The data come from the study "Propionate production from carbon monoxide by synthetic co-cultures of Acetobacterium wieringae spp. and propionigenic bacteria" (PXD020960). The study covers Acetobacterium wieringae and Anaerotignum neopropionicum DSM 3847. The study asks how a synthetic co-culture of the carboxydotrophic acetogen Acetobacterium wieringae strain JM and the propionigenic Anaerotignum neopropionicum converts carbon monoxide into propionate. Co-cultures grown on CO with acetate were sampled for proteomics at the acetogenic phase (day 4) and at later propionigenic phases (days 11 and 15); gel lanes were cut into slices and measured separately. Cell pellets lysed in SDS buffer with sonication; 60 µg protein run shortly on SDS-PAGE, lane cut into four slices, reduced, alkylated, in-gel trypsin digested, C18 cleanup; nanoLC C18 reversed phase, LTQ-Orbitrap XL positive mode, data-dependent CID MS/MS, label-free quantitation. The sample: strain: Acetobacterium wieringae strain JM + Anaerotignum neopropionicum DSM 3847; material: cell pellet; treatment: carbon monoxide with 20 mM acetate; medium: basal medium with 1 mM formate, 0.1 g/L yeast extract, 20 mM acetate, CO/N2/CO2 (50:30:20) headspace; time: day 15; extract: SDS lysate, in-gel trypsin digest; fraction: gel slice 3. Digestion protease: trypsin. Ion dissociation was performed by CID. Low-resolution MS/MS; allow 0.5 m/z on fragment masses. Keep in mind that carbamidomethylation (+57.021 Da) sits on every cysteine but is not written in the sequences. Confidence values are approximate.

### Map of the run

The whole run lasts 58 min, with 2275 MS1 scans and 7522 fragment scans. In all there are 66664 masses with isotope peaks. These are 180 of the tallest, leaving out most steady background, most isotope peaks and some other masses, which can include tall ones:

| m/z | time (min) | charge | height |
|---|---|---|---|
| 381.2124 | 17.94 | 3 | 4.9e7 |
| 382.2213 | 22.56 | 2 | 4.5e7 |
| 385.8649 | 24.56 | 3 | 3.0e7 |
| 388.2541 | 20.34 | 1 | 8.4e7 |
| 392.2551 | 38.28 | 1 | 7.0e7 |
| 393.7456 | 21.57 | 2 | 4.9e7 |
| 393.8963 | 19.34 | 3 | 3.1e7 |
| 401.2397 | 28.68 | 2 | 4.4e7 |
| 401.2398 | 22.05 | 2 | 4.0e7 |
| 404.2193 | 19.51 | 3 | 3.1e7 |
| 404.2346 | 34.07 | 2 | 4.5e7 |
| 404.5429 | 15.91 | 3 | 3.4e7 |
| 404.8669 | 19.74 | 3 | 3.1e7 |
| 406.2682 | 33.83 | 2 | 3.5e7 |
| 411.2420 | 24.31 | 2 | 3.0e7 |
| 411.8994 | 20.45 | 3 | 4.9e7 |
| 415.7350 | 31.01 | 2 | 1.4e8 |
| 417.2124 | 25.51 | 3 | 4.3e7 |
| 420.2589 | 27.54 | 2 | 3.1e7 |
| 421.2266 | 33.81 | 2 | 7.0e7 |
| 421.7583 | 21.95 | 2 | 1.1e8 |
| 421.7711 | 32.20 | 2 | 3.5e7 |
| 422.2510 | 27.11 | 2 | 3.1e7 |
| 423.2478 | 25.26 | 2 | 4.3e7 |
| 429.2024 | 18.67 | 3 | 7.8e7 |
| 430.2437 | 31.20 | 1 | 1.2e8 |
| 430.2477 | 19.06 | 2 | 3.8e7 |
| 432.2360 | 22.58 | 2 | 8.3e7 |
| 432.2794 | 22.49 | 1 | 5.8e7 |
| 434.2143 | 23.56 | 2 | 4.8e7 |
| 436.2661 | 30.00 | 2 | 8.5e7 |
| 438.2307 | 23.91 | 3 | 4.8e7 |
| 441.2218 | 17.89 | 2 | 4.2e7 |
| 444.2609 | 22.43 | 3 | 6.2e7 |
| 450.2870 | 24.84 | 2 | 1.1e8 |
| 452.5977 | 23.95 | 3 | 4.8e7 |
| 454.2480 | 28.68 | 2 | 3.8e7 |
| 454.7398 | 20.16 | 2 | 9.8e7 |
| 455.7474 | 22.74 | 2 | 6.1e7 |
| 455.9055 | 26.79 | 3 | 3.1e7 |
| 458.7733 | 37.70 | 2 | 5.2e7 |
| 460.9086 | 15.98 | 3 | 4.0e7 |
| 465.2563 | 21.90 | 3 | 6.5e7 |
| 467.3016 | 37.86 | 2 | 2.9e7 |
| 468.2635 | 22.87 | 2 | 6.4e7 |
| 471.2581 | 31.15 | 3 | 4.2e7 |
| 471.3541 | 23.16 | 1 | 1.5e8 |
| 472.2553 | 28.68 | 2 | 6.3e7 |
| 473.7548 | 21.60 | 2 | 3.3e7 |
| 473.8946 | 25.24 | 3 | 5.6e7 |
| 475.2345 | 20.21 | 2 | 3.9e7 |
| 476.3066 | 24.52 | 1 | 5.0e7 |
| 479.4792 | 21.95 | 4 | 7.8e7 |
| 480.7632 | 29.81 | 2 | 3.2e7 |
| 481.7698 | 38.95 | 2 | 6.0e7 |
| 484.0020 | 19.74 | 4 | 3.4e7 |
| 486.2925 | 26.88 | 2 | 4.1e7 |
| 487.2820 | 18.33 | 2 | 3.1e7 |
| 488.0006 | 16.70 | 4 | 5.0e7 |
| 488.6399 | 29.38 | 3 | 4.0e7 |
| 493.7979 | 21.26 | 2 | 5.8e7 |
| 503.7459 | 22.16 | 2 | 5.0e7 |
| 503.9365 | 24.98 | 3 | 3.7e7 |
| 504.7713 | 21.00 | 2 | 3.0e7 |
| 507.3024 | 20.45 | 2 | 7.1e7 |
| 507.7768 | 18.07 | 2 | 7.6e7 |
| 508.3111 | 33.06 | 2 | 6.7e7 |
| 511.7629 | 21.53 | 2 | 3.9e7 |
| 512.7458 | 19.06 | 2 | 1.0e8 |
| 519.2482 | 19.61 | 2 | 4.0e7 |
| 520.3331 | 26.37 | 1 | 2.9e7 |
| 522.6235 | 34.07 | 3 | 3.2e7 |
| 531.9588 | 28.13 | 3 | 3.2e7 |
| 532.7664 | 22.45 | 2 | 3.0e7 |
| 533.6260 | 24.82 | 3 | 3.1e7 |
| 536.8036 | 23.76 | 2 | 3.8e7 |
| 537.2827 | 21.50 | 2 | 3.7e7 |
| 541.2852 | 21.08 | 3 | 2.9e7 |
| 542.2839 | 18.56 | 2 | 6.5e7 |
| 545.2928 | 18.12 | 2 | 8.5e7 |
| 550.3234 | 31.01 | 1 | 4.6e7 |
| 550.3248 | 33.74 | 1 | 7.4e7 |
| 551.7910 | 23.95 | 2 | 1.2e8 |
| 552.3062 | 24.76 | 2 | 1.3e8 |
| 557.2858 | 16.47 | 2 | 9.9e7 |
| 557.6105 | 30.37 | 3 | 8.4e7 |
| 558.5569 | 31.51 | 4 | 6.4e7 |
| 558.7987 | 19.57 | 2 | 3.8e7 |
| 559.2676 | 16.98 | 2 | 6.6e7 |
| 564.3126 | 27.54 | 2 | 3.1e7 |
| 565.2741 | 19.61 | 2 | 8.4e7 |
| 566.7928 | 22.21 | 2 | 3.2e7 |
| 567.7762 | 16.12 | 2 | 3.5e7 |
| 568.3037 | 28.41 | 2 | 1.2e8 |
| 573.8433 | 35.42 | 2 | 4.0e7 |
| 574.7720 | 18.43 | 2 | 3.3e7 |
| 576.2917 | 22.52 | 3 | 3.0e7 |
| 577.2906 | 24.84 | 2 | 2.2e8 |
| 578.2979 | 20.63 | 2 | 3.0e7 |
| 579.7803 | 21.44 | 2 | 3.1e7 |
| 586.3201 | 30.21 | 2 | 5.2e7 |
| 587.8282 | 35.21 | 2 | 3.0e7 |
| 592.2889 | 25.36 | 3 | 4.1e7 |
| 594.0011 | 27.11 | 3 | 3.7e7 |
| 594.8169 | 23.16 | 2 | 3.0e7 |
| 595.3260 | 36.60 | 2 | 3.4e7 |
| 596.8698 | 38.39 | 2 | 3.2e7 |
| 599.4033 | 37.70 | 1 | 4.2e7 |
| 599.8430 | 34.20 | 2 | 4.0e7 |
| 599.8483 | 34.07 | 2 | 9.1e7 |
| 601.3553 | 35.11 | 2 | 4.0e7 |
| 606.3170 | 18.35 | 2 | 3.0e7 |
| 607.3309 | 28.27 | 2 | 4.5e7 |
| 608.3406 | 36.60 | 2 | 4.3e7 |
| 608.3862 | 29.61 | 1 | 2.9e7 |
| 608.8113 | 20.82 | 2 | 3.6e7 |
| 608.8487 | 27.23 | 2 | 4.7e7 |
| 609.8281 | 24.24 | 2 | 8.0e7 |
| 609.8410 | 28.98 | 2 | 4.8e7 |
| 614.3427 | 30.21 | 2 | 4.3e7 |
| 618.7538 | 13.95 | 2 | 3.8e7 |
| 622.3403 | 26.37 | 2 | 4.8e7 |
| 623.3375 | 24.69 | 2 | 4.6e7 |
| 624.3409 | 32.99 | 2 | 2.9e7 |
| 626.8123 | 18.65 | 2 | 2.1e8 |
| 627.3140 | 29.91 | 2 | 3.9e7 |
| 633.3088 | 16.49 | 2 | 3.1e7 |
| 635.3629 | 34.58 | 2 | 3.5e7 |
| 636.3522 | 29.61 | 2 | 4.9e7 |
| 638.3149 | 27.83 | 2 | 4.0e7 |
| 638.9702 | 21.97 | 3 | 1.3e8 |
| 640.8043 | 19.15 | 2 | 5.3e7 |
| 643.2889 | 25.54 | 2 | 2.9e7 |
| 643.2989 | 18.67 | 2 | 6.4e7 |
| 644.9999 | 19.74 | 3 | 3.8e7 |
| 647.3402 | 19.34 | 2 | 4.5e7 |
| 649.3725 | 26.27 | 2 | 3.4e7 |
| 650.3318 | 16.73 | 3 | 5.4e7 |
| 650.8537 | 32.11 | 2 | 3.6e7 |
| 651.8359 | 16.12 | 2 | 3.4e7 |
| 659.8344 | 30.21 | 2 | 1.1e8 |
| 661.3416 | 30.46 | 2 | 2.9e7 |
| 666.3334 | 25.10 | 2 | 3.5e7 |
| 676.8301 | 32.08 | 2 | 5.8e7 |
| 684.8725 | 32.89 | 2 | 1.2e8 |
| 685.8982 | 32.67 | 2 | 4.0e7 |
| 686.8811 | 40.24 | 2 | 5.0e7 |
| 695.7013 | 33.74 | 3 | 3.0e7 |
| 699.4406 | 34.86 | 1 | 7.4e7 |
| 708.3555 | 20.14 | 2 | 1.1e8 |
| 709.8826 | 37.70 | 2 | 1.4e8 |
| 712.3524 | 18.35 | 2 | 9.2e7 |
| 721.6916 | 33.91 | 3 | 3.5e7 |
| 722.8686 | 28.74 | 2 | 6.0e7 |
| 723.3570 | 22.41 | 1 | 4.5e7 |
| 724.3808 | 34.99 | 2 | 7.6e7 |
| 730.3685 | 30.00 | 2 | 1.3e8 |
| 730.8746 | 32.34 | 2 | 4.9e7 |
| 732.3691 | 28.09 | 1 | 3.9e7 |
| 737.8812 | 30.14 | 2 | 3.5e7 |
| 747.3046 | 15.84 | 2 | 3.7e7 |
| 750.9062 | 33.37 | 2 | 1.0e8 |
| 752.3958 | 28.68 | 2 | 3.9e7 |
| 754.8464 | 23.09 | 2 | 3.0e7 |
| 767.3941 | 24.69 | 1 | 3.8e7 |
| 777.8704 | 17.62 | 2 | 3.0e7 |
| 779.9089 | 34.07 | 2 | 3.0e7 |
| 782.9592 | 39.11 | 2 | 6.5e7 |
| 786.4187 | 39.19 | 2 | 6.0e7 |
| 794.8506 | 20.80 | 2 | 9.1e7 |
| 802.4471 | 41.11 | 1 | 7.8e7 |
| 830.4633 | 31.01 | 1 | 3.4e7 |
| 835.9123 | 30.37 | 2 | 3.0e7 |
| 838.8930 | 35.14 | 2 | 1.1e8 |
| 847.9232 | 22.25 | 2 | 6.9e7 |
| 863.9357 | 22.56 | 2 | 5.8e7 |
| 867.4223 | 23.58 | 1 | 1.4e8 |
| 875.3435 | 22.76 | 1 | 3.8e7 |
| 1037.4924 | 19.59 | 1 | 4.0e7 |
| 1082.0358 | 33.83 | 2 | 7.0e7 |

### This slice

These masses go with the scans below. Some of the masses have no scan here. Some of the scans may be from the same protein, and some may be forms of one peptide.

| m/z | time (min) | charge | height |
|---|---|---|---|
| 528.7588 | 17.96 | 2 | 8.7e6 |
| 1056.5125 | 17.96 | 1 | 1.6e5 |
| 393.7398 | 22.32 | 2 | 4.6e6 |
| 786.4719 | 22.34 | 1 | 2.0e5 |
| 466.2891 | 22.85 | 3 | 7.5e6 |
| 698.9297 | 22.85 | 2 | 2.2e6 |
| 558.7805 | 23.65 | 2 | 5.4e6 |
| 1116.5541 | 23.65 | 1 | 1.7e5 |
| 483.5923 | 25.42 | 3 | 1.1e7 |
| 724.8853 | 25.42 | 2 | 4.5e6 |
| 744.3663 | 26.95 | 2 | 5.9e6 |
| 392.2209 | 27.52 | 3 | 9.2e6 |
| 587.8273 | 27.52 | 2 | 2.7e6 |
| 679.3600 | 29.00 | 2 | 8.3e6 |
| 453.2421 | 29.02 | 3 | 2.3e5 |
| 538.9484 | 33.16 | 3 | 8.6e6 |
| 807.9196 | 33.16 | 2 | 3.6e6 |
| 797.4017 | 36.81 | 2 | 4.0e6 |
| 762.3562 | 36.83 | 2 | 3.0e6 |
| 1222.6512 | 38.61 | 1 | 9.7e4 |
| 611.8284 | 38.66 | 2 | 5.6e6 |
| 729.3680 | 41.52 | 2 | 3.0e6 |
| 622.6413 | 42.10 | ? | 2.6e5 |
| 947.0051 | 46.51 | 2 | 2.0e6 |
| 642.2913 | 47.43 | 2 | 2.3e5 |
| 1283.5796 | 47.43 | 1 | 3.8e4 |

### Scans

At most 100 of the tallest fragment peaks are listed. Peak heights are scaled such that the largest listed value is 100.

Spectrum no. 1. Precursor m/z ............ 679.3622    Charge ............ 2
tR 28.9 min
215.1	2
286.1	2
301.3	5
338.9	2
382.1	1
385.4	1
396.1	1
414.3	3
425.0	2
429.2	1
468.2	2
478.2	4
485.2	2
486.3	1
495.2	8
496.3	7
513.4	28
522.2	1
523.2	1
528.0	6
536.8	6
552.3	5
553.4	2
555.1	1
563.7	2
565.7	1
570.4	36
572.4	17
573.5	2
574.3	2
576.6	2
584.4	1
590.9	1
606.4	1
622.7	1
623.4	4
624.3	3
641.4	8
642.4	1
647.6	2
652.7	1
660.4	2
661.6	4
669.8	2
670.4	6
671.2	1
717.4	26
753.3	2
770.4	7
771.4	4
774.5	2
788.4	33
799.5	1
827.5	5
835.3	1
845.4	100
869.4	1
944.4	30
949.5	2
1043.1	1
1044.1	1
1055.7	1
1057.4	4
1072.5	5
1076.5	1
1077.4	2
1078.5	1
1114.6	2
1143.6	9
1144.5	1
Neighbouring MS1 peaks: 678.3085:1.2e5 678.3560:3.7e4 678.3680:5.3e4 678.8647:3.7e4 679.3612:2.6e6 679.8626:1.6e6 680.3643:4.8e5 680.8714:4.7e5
Ranking:
1. TLAQVGAFGPDGPK: very strong, 99%
Labelled peaks: 845.4 = y9; 570.4 = y6 or b6; 788.4 = y8; 944.4 = y10; 513.4 = b5 or y5; 717.4 = y7; 572.4 = y12++; 1143.6 = y12; 641.4 = b7; 536.8 = y11++; 670.4 = p-H2O++; 301.3 = y3; 1072.5 = y11; 623.4 = b7-H2O; 1057.4 = b11; 414.3 = b4; 286.1 = b3; 1144.5 = y12 isotope; 642.4 = b7 isotope

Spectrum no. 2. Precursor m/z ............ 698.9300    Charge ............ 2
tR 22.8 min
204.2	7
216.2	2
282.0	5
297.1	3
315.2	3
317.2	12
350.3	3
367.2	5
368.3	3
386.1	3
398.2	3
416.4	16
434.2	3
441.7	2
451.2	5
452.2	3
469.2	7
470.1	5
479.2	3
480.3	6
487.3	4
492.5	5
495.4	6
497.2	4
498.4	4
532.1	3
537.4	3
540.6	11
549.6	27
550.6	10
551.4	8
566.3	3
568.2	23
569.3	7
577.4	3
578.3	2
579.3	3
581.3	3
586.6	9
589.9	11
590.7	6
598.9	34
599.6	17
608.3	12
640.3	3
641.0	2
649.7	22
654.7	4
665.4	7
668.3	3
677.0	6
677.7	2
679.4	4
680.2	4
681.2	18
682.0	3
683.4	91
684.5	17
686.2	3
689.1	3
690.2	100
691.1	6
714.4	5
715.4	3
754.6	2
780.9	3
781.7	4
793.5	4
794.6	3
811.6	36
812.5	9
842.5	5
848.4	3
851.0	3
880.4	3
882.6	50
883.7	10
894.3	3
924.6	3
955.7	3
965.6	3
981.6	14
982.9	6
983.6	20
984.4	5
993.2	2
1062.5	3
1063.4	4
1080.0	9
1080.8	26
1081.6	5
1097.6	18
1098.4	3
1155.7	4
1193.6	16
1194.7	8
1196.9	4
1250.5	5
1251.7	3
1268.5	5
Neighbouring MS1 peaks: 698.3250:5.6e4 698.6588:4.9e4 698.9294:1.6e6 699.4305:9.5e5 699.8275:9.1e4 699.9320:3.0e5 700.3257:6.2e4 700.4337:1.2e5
Ranking:
1. VTVNTAKPGIVIGK: very strong, 99%
Labelled peaks: 690.2 = p-H2O++; 683.4 = y7; 882.6 = y9; 811.6 = y8; 598.9 = y12++; 549.6 = y11++; 1080.8 = b11; 568.2 = b6-H2O; 649.7 = y13++; 983.6 = y10; 1097.6 = y11; 684.5 = y7 isotope; 416.4 = y4; 1193.6 = b12; 981.6 = b10; 317.2 = y3; 589.9 = y12-H2O++; 883.7 = y9 isotope; 812.5 = y8 isotope; 1194.7 = b12 isotope; 204.2 = y2; 1081.6 = b11 isotope; 714.4 = b7; 984.4 = y10 isotope; 497.2 = b5-H2O; 487.3 = a5; 965.6 = y10-H2O; 715.4 = b7 isotope

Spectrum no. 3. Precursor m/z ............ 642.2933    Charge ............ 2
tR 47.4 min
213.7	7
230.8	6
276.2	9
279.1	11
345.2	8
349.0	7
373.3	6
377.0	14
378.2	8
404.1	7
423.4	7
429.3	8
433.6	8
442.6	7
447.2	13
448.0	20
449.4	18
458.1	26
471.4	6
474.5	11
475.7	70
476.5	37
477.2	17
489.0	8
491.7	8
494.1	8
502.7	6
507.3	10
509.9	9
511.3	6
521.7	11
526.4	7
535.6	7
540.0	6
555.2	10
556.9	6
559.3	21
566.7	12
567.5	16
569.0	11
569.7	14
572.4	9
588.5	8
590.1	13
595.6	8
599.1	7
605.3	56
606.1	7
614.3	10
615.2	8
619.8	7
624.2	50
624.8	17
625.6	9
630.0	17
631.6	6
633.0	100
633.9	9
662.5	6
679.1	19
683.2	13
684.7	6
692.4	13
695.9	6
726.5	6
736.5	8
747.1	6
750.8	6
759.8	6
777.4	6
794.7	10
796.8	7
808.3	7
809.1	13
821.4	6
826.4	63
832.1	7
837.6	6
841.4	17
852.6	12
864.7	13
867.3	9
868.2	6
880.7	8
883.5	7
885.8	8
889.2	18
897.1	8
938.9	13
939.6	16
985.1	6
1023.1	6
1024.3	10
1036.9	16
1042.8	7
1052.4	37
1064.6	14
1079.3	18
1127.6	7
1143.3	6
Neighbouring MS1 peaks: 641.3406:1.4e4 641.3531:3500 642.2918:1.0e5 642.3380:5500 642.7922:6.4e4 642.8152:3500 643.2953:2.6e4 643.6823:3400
Ranking:
1. NVMIFGDSNTW: very strong, 99%
Labelled peaks: 633.0 = p-H2O++; 826.4 = y7; 605.3 = b5; 458.1 = b4; 679.1 = y6; 1079.3 = b10; 939.6 = y8; 507.3 = y4; 345.2 = b3; 808.3 = y7-H2O; 662.5 = b6; 777.4 = b7

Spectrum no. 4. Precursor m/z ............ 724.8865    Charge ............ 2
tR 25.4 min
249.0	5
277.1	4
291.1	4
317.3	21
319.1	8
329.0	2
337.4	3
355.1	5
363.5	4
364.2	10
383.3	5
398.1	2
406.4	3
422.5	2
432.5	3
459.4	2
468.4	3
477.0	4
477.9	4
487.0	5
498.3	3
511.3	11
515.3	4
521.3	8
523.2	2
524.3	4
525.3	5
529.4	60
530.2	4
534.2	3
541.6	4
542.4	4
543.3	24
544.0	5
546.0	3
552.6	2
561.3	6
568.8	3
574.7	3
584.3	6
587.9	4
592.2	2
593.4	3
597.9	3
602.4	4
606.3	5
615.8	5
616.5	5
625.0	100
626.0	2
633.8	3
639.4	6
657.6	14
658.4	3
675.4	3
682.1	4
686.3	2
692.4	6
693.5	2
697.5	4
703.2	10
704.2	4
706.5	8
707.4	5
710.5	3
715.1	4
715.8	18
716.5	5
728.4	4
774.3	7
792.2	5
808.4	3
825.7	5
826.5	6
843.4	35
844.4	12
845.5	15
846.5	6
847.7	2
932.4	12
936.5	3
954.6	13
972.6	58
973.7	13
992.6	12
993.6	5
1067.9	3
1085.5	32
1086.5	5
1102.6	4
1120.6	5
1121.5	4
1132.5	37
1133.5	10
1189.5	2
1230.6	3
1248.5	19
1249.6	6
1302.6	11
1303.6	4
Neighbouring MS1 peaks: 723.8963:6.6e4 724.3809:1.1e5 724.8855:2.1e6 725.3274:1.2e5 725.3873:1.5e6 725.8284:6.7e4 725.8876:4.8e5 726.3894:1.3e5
Ranking:
1. SIYLEDAKPDGIK: very strong, 99%
Labelled peaks: 625.0 = y11++; 529.4 = y5; 972.6 = y9; 1132.5 = b10; 843.4 = y8; 1085.5 = y10; 543.3 = y10++; 317.3 = y3; 1248.5 = y11; 715.8 = p-H2O++; 657.6 = y6; 973.7 = y9 isotope; 954.6 = y9-H2O; 844.4 = y8 isotope; 511.3 = y5-H2O; 1302.6 = b12; 1133.5 = b10 isotope; 364.2 = b3; 703.2 = b6-H2O; 774.3 = b7-H2O; 639.4 = y6-H2O; 1249.6 = y11 isotope; 826.5 = y8-NH3; 1086.5 = y10 isotope; 606.3 = b5; 1303.6 = b12 isotope; 530.2 = y5 isotope; 728.4 = y7; 704.2 = b6-H2O isotope; 658.4 = y6 isotope; 710.5 = y7-H2O; 1230.6 = y11-H2O; 459.4 = b4-H2O; 1189.5 = b11

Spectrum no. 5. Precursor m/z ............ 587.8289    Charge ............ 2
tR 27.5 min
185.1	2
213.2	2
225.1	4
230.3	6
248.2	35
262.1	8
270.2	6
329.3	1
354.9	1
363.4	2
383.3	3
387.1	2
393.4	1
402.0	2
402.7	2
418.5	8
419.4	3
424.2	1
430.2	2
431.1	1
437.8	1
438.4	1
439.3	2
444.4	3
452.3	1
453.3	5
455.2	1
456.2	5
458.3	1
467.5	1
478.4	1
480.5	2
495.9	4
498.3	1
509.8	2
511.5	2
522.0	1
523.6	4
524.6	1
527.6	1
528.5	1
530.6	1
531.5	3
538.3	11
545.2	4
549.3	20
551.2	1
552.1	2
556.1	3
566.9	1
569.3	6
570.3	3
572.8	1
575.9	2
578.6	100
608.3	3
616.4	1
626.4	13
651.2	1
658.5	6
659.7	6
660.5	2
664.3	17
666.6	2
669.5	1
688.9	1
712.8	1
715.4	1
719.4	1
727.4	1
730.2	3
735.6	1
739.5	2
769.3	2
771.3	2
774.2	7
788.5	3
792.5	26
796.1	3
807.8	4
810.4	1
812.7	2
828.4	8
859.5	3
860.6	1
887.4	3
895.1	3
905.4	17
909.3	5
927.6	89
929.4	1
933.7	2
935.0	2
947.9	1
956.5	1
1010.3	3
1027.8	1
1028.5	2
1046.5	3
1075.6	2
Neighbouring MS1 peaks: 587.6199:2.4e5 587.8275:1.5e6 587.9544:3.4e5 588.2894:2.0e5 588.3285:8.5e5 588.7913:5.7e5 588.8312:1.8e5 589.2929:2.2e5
Ranking:
1. VGIIKDWDTK: very strong, 99%
Labelled peaks: 578.6 = p-H2O++; 927.6 = b8; 248.2 = y2; 792.5 = y6; 549.3 = y4; 905.4 = y7; 664.3 = y5; 626.4 = b6; 538.3 = y9++; 230.3 = y2-H2O; 270.2 = b3; 453.3 = y7++; 383.3 = b4; 608.3 = b6-H2O; 887.4 = y7-H2O; 1028.5 = b9; 511.5 = b5

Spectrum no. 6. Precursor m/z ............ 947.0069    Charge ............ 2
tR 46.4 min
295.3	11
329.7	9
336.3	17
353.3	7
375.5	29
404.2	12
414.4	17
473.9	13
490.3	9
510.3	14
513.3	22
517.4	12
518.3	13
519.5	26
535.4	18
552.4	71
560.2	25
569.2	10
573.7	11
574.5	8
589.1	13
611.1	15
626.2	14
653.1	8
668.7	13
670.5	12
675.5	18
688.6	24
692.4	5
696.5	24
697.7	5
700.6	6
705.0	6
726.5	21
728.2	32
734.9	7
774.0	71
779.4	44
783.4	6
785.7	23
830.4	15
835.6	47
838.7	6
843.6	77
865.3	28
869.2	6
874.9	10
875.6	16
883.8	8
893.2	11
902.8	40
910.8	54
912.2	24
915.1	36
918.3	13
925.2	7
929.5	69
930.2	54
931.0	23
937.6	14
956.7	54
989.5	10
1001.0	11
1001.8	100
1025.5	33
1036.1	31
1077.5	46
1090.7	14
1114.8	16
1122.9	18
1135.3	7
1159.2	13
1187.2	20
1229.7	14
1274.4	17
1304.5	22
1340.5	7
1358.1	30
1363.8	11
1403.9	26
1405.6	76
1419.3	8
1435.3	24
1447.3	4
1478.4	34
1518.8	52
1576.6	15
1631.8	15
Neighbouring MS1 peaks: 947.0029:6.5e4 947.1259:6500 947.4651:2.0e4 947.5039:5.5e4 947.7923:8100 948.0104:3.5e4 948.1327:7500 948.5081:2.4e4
Ranking:
1. YTVTAQDIANGASLILDK: very strong, 98%
Labelled peaks: 1001.8 = y10; 1405.6 = b14; 1518.8 = b15; 1077.5 = b10; 779.4 = b7; 375.5 = y3; 688.6 = y6; 336.3 = a3; 1114.8 = y11; 875.6 = b8-NH3; 1631.8 = b16; 1229.7 = y12; 518.3 = b5-H2O; 670.5 = y6-H2O or y13-H2O++

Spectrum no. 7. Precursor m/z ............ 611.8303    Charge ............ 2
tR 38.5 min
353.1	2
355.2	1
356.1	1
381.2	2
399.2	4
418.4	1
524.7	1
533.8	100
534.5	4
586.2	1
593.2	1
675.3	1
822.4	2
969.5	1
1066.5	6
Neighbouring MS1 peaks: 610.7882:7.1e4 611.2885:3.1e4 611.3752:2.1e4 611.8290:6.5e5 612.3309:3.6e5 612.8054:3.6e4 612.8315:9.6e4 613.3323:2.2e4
Ranking:
1. GVPFFDAATVAK: strong, 90%
Labelled peaks: 533.8 = y10++; 1066.5 = y10; 822.4 = y8

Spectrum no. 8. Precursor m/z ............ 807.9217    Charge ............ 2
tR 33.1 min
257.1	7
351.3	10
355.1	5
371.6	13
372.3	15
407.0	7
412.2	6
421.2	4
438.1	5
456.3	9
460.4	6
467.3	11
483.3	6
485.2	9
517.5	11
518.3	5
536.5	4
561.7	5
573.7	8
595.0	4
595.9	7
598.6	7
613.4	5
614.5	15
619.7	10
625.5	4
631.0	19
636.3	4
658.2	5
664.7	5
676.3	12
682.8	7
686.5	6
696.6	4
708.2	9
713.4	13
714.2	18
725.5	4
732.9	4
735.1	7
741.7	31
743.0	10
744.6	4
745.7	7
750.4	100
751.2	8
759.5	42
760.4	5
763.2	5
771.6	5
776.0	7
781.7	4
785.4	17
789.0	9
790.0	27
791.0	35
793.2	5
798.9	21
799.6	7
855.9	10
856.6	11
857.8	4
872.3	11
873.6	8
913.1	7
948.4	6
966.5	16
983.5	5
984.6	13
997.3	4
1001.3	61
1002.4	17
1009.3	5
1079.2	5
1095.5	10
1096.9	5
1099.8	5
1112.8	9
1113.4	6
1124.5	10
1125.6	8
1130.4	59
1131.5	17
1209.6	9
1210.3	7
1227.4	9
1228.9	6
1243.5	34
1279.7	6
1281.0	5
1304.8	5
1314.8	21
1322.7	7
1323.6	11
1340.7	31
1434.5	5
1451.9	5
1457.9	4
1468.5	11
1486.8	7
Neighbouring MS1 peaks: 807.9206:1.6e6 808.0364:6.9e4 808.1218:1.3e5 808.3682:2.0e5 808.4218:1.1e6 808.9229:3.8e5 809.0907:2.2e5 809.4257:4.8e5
Ranking:
1. N(deam)GQAIEELKNEIQK: very strong, 99%
Labelled peaks: 750.4 = y13++; 1001.3 = y8; 1130.4 = y9; 759.5 = y6; 1243.5 = y10; 1340.7 = b12; 1314.8 = y11; 798.9 = p-H2O++; 1002.4 = y8 isotope; 1131.5 = y9 isotope; 966.5 = b9-H2O; 372.3 = b4; 984.6 = b9; 1323.6 = b12-NH3; 517.5 = y4; 856.6 = b8; 467.3 = b5-H2O; 1209.6 = b11-H2O; 485.2 = b5; 1322.7 = b12-H2O; 355.1 = b4-NH3; 760.4 = y6 isotope; 1451.9 = b13-NH3; 857.8 = b8 isotope

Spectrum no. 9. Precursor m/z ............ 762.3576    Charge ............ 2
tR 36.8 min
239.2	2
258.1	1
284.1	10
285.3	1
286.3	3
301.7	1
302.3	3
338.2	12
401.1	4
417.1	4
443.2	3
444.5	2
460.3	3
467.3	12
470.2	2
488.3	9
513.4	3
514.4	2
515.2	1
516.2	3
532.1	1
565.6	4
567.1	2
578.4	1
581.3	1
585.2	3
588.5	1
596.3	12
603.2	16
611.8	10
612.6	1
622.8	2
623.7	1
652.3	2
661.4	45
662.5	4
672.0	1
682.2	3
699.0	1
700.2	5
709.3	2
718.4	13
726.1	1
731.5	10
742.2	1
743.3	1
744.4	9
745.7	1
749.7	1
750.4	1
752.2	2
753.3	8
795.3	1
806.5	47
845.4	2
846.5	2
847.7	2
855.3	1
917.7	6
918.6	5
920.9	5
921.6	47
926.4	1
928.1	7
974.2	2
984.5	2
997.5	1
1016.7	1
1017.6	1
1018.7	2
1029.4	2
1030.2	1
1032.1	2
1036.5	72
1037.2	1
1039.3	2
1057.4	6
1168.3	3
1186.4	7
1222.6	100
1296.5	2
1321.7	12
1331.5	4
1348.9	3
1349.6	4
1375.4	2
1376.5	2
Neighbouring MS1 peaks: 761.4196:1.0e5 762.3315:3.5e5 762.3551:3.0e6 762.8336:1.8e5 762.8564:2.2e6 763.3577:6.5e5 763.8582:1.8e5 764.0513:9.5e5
Ranking:
1. TTVWDDPIEEYR: very strong, 99%
Labelled peaks: 1222.6 = y9; 1036.5 = y8; 806.5 = y6; 921.6 = y7; 661.4 = y10++; 603.2 = b5; 718.4 = b6; 1321.7 = y10; 467.3 = y3; 596.3 = y4; 338.2 = y2; 284.1 = b3-H2O; 611.8 = y9++; 488.3 = b4; 753.3 = p-H2O++; 1186.4 = b10; 1057.4 = b9; 1349.6 = b11; 585.2 = b5-H2O; 460.3 = a4; 302.3 = b3; 709.3 = y5

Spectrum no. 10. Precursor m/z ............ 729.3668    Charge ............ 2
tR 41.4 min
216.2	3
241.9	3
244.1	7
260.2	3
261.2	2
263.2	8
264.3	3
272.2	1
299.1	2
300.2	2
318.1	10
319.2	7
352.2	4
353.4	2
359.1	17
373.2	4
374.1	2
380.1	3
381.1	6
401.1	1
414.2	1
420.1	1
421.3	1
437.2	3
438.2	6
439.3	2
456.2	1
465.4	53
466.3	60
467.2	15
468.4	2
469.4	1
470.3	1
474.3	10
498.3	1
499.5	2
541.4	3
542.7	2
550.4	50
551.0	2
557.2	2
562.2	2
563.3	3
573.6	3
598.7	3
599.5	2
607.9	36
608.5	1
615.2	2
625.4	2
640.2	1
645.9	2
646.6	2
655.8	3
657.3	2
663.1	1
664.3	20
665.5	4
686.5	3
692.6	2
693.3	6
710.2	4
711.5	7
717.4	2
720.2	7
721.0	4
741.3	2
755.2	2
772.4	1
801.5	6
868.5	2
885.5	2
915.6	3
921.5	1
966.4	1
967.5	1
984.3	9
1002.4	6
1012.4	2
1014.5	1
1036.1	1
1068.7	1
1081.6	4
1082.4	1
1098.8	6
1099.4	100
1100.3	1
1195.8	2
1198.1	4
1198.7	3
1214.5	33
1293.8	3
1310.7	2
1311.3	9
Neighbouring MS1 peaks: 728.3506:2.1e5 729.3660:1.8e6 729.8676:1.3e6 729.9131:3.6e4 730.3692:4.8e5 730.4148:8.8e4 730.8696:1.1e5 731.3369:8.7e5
Ranking:
1. GWDPSNDLVDVIK: very strong, 99%
Labelled peaks: 1099.4 = y10; 550.4 = y10++; 607.9 = y11++; 1214.5 = y11; 359.1 = y3 or b3; 474.3 = y4; 1311.3 = b12; 984.3 = b9; 244.1 = b2; 801.5 = y7; 1002.4 = y9; 438.2 = b4-H2O; 260.2 = y2; 915.6 = y8; 755.2 = b7-NH3; 439.3 = b4-H2O isotope; 1100.3 = y10 isotope

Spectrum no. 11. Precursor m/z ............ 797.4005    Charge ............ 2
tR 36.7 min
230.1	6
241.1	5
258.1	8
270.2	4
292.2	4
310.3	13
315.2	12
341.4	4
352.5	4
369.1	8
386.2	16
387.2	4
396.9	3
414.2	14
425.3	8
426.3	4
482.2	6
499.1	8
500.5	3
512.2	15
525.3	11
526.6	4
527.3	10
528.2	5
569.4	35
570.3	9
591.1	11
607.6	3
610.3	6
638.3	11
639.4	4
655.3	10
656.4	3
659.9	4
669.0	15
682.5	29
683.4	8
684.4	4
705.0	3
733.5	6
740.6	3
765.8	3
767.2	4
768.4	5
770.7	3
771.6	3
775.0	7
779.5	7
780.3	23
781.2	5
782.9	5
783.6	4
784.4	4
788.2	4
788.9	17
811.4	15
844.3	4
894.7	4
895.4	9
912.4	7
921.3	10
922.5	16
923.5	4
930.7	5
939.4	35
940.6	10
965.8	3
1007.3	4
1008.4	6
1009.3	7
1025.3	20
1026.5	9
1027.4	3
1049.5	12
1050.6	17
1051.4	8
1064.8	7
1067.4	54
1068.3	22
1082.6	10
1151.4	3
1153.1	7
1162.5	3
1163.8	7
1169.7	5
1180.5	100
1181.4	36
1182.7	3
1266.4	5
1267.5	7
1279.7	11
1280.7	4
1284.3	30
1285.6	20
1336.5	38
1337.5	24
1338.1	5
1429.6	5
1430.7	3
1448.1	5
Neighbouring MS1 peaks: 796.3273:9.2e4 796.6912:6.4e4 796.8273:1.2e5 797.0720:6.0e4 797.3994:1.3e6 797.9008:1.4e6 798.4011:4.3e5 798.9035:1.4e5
Ranking:
1. WAGVLQQELGSDYK: very strong, 99%
Labelled peaks: 1180.5 = y10; 1067.4 = y9; 1336.5 = y12; 1181.4 = y10 isotope; 569.4 = y5; 939.4 = y8; 682.5 = y6; 1337.5 = y12 isotope; 1068.3 = y9 isotope; 1025.3 = b9; 1050.6 = y9-NH3; 386.2 = a4; 922.5 = y8-NH3; 512.2 = y4; 669.0 = y12++; 811.4 = y7; 414.2 = b4; 310.3 = y2; 1049.5 = y9-H2O; 315.2 = b3; 591.1 = y10++; 638.3 = b6-NH3; 1279.7 = y11; 525.3 = y9-H2O++; 1082.6 = b10; 527.3 = b5; 921.3 = y8-H2O; 940.6 = y8 isotope; 655.3 = b6; 570.3 = y5 isotope; 895.4 = b8-NH3; 1026.5 = b9 isotope; 683.4 = y6 isotope; 425.3 = y3; 1051.4 = y9-NH3 isotope; 258.1 = b2; 1267.5 = b12-NH3; 912.4 = b8; 230.1 = a2; 1429.6 = b13-H2O; 1169.7 = b11; 923.5 = y8-NH3 isotope; 783.6 = b7; 1280.7 = y11 isotope; 292.2 = y2-H2O; 639.4 = b6-NH3 isotope; 656.4 = b6 isotope; 1162.5 = y10-H2O

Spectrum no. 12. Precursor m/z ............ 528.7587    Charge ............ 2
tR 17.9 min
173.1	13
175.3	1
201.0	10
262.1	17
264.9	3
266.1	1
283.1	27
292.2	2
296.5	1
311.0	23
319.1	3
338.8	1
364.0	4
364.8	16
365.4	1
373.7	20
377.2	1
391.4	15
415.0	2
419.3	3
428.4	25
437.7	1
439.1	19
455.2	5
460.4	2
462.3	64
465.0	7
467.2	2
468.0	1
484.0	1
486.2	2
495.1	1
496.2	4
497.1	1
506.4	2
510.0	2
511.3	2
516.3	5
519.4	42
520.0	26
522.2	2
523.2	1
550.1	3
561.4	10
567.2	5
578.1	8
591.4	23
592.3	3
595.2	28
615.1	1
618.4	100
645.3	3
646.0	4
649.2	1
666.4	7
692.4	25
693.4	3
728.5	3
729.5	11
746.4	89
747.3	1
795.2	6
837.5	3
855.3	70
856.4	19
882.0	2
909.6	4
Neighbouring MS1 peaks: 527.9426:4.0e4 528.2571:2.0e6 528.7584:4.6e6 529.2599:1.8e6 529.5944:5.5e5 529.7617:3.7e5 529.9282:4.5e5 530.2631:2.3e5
Ranking:
1. FYQGVAESR: very strong, 99%
Labelled peaks: 618.4 = y6; 746.4 = y7; 462.3 = y4; 519.4 = p-H2O++; 595.2 = b5; 283.1 = a2; 311.0 = b2; 373.7 = y7++; 439.1 = b3; 262.1 = y2; 364.8 = y7-H2O++; 391.4 = y3; 729.5 = y7-NH3; 561.4 = y5; 666.4 = b6; 795.2 = b7; 455.2 = y8++; 496.2 = b4; 909.6 = y8; 728.5 = y7-H2O; 747.3 = y7 isotope; 497.1 = b4 isotope

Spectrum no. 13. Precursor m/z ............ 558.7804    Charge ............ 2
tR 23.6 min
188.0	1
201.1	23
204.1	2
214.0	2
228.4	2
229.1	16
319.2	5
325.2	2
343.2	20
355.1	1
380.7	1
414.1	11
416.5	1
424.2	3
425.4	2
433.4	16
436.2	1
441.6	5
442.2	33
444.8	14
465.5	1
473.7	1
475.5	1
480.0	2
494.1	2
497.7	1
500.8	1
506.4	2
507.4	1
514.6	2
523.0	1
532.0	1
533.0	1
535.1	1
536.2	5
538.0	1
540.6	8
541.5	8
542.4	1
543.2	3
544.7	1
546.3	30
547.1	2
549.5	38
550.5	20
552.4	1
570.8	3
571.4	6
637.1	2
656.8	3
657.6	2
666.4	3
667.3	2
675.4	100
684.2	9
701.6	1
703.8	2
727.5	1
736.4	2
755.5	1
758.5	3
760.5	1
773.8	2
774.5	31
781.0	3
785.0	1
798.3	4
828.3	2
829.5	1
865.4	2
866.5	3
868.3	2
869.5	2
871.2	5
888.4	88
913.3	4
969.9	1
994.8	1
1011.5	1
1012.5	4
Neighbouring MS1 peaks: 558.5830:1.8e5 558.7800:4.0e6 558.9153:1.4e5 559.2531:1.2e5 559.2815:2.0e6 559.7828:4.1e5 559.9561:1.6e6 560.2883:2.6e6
Ranking:
1. DINVELNDGK: very strong, 99%
Labelled peaks: 675.4 = y6; 888.4 = y8; 549.5 = p-H2O++; 442.2 = b4; 774.5 = y7; 546.3 = y5; 201.1 = a2; 343.2 = b3; 229.1 = b2; 433.4 = y4; 444.8 = y8++; 414.1 = a4; 684.2 = b6; 571.4 = b5; 319.2 = y3; 913.3 = b8; 798.3 = b7; 543.2 = a5; 424.2 = b4-H2O; 666.4 = b6-H2O; 204.1 = y2

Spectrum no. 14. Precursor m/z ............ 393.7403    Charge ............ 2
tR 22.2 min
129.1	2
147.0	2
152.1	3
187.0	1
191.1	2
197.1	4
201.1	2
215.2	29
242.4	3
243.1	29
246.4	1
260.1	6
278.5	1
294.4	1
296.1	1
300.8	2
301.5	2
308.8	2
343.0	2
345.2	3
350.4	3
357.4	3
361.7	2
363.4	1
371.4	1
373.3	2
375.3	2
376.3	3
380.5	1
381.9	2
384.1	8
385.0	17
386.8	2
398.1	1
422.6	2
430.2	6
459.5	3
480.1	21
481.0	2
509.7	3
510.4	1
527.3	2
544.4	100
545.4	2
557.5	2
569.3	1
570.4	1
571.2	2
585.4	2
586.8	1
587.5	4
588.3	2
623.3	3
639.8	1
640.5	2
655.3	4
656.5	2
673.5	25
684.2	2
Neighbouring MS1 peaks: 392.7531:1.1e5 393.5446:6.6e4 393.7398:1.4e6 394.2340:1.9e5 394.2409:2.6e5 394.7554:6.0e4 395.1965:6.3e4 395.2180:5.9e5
Ranking:
1. LENGLLK: very strong, 98%
Labelled peaks: 544.4 = y5; 215.2 = a2; 243.1 = b2; 673.5 = y6; 385.0 = p-H2O++; 260.1 = y2; 655.3 = y6-H2O; 623.3 = b6-NH3; 357.4 = b3; 147.0 = y1; 373.3 = y3; 545.4 = y5 isotope

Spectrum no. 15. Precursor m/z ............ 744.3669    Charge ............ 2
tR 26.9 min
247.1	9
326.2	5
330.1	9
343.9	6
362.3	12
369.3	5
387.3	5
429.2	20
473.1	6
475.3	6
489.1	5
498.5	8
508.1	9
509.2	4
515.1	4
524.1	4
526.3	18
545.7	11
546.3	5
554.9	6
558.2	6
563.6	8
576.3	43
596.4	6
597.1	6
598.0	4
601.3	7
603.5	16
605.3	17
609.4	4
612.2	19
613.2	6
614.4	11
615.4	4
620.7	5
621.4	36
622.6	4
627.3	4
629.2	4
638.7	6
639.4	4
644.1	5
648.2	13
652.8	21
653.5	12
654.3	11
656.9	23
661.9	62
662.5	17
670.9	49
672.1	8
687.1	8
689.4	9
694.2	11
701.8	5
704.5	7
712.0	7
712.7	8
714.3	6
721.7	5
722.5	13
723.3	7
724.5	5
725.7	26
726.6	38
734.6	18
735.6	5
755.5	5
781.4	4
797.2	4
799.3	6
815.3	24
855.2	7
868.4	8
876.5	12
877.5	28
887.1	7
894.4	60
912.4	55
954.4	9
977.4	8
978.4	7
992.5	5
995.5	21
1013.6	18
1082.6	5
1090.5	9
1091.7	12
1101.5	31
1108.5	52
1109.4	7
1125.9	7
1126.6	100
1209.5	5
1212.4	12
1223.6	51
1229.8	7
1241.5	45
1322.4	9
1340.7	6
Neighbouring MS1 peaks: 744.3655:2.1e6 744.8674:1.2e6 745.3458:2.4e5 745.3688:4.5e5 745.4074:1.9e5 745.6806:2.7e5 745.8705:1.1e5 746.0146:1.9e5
Ranking:
1. EEKPNNSITIDVE: very strong, 99%
Labelled peaks: 1126.6 = b10; 894.4 = b8-H2O; 912.4 = b8; 1108.5 = b10-H2O; 1223.6 = b11-H2O; 670.9 = b12++ or y12-H2O++; 1241.5 = b11; 576.3 = y5; 621.4 = b11++; 1101.5 = y10; 995.5 = b9-H2O; 1013.6 = b9; 362.3 = y3; 247.1 = y2; 689.4 = y6; 1109.4 = b10-H2O isotope; 475.3 = y4; 558.2 = y5-H2O; 799.3 = b7; 387.3 = b3; 369.3 = b3-H2O; 781.4 = b7-H2O

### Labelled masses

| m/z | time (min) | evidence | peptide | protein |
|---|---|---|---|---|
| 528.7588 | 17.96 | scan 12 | FYQGVAESR | SGNH/GDSL hydrolase family protein (A0ABY6HCC6) |
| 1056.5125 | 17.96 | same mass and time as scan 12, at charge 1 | FYQGVAESR | SGNH/GDSL hydrolase family protein (A0ABY6HCC6) |
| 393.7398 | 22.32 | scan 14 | LENGLLK | Acid shock protein (A0A136WH15) |
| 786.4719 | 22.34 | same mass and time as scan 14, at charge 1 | LENGLLK | Acid shock protein (A0A136WH15) |
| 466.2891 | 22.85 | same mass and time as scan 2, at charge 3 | VTVNTAKPGIVIGK | rpsC |
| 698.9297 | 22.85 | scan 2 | VTVNTAKPGIVIGK | rpsC |
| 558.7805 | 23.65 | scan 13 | DINVELNDGK | Acid shock protein (A0A136WH15) |
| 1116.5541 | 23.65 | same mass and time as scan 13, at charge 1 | DINVELNDGK | Acid shock protein (A0A136WH15) |
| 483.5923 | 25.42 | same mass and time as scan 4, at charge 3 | SIYLEDAKPDGIK | Acid shock protein (A0A136WH15) |
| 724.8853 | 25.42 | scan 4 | SIYLEDAKPDGIK | Acid shock protein (A0A136WH15) |
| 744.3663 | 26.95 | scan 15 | EEKPNNSITIDVE | Acid shock protein (A0A136WH15) |
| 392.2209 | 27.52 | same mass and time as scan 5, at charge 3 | VGIIKDWDTK | rpsC |
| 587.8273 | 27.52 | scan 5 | VGIIKDWDTK | rpsC |
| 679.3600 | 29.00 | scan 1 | TLAQVGAFGPDGPK | SGNH/GDSL hydrolase family protein (A0ABY6HCC6) |
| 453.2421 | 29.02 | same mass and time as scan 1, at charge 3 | TLAQVGAFGPDGPK | SGNH/GDSL hydrolase family protein (A0ABY6HCC6) |
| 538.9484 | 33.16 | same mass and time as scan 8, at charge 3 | N(deam)GQAIEELKNEIQK | rpsC |
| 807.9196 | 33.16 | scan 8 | N(deam)GQAIEELKNEIQK | rpsC |
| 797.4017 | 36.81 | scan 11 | WAGVLQQELGSDYK | SGNH/GDSL hydrolase family protein (A0ABY6HCC6) |
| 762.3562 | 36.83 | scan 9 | TTVWDDPIEEYR | SGNH/GDSL hydrolase family protein (A0ABY6HCC6) |
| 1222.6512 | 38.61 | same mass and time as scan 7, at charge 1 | GVPFFDAATVAK | SGNH/GDSL hydrolase family protein (A0ABY6HCC6) |
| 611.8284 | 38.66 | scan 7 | GVPFFDAATVAK | SGNH/GDSL hydrolase family protein (A0ABY6HCC6) |
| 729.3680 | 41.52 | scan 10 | GWDPSNDLVDVIK | SGNH/GDSL hydrolase family protein (A0ABY6HCC6) |
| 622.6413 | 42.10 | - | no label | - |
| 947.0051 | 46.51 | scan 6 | YTVTAQDIANGASLILDK | SGNH/GDSL hydrolase family protein (A0ABY6HCC6) |
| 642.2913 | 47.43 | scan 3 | NVMIFGDSNTW | SGNH/GDSL hydrolase family protein (A0ABY6HCC6) |
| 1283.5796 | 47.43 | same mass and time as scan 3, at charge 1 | NVMIFGDSNTW | SGNH/GDSL hydrolase family protein (A0ABY6HCC6) |

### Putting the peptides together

- Scans 1, 3, 6, 7, 9, 10, 11 and 12: 8 peptides of SGNH/GDSL hydrolase family protein (LNN31_15455, A0ABY6HCC6, Acetobacterium wieringae). These scans cover residues 3-26, 34-47, 57-68, 100-131 and 165-185 of its 215 residues.
- Scans 2, 5 and 8: 3 peptides of Small ribosomal subunit protein uS3 (rpsC, A0A136WCR6, Anaerotignum neopropionicum). These scans cover residues 12-21 and 65-92 of its 219 residues.
- Scans 4, 13, 14 and 15: 4 peptides of Acid shock protein (CLNEO_09390, A0A136WH15, Anaerotignum neopropionicum). These scans cover residues 70-79, 110-122, 125-131 and 137-149 of its 149 residues.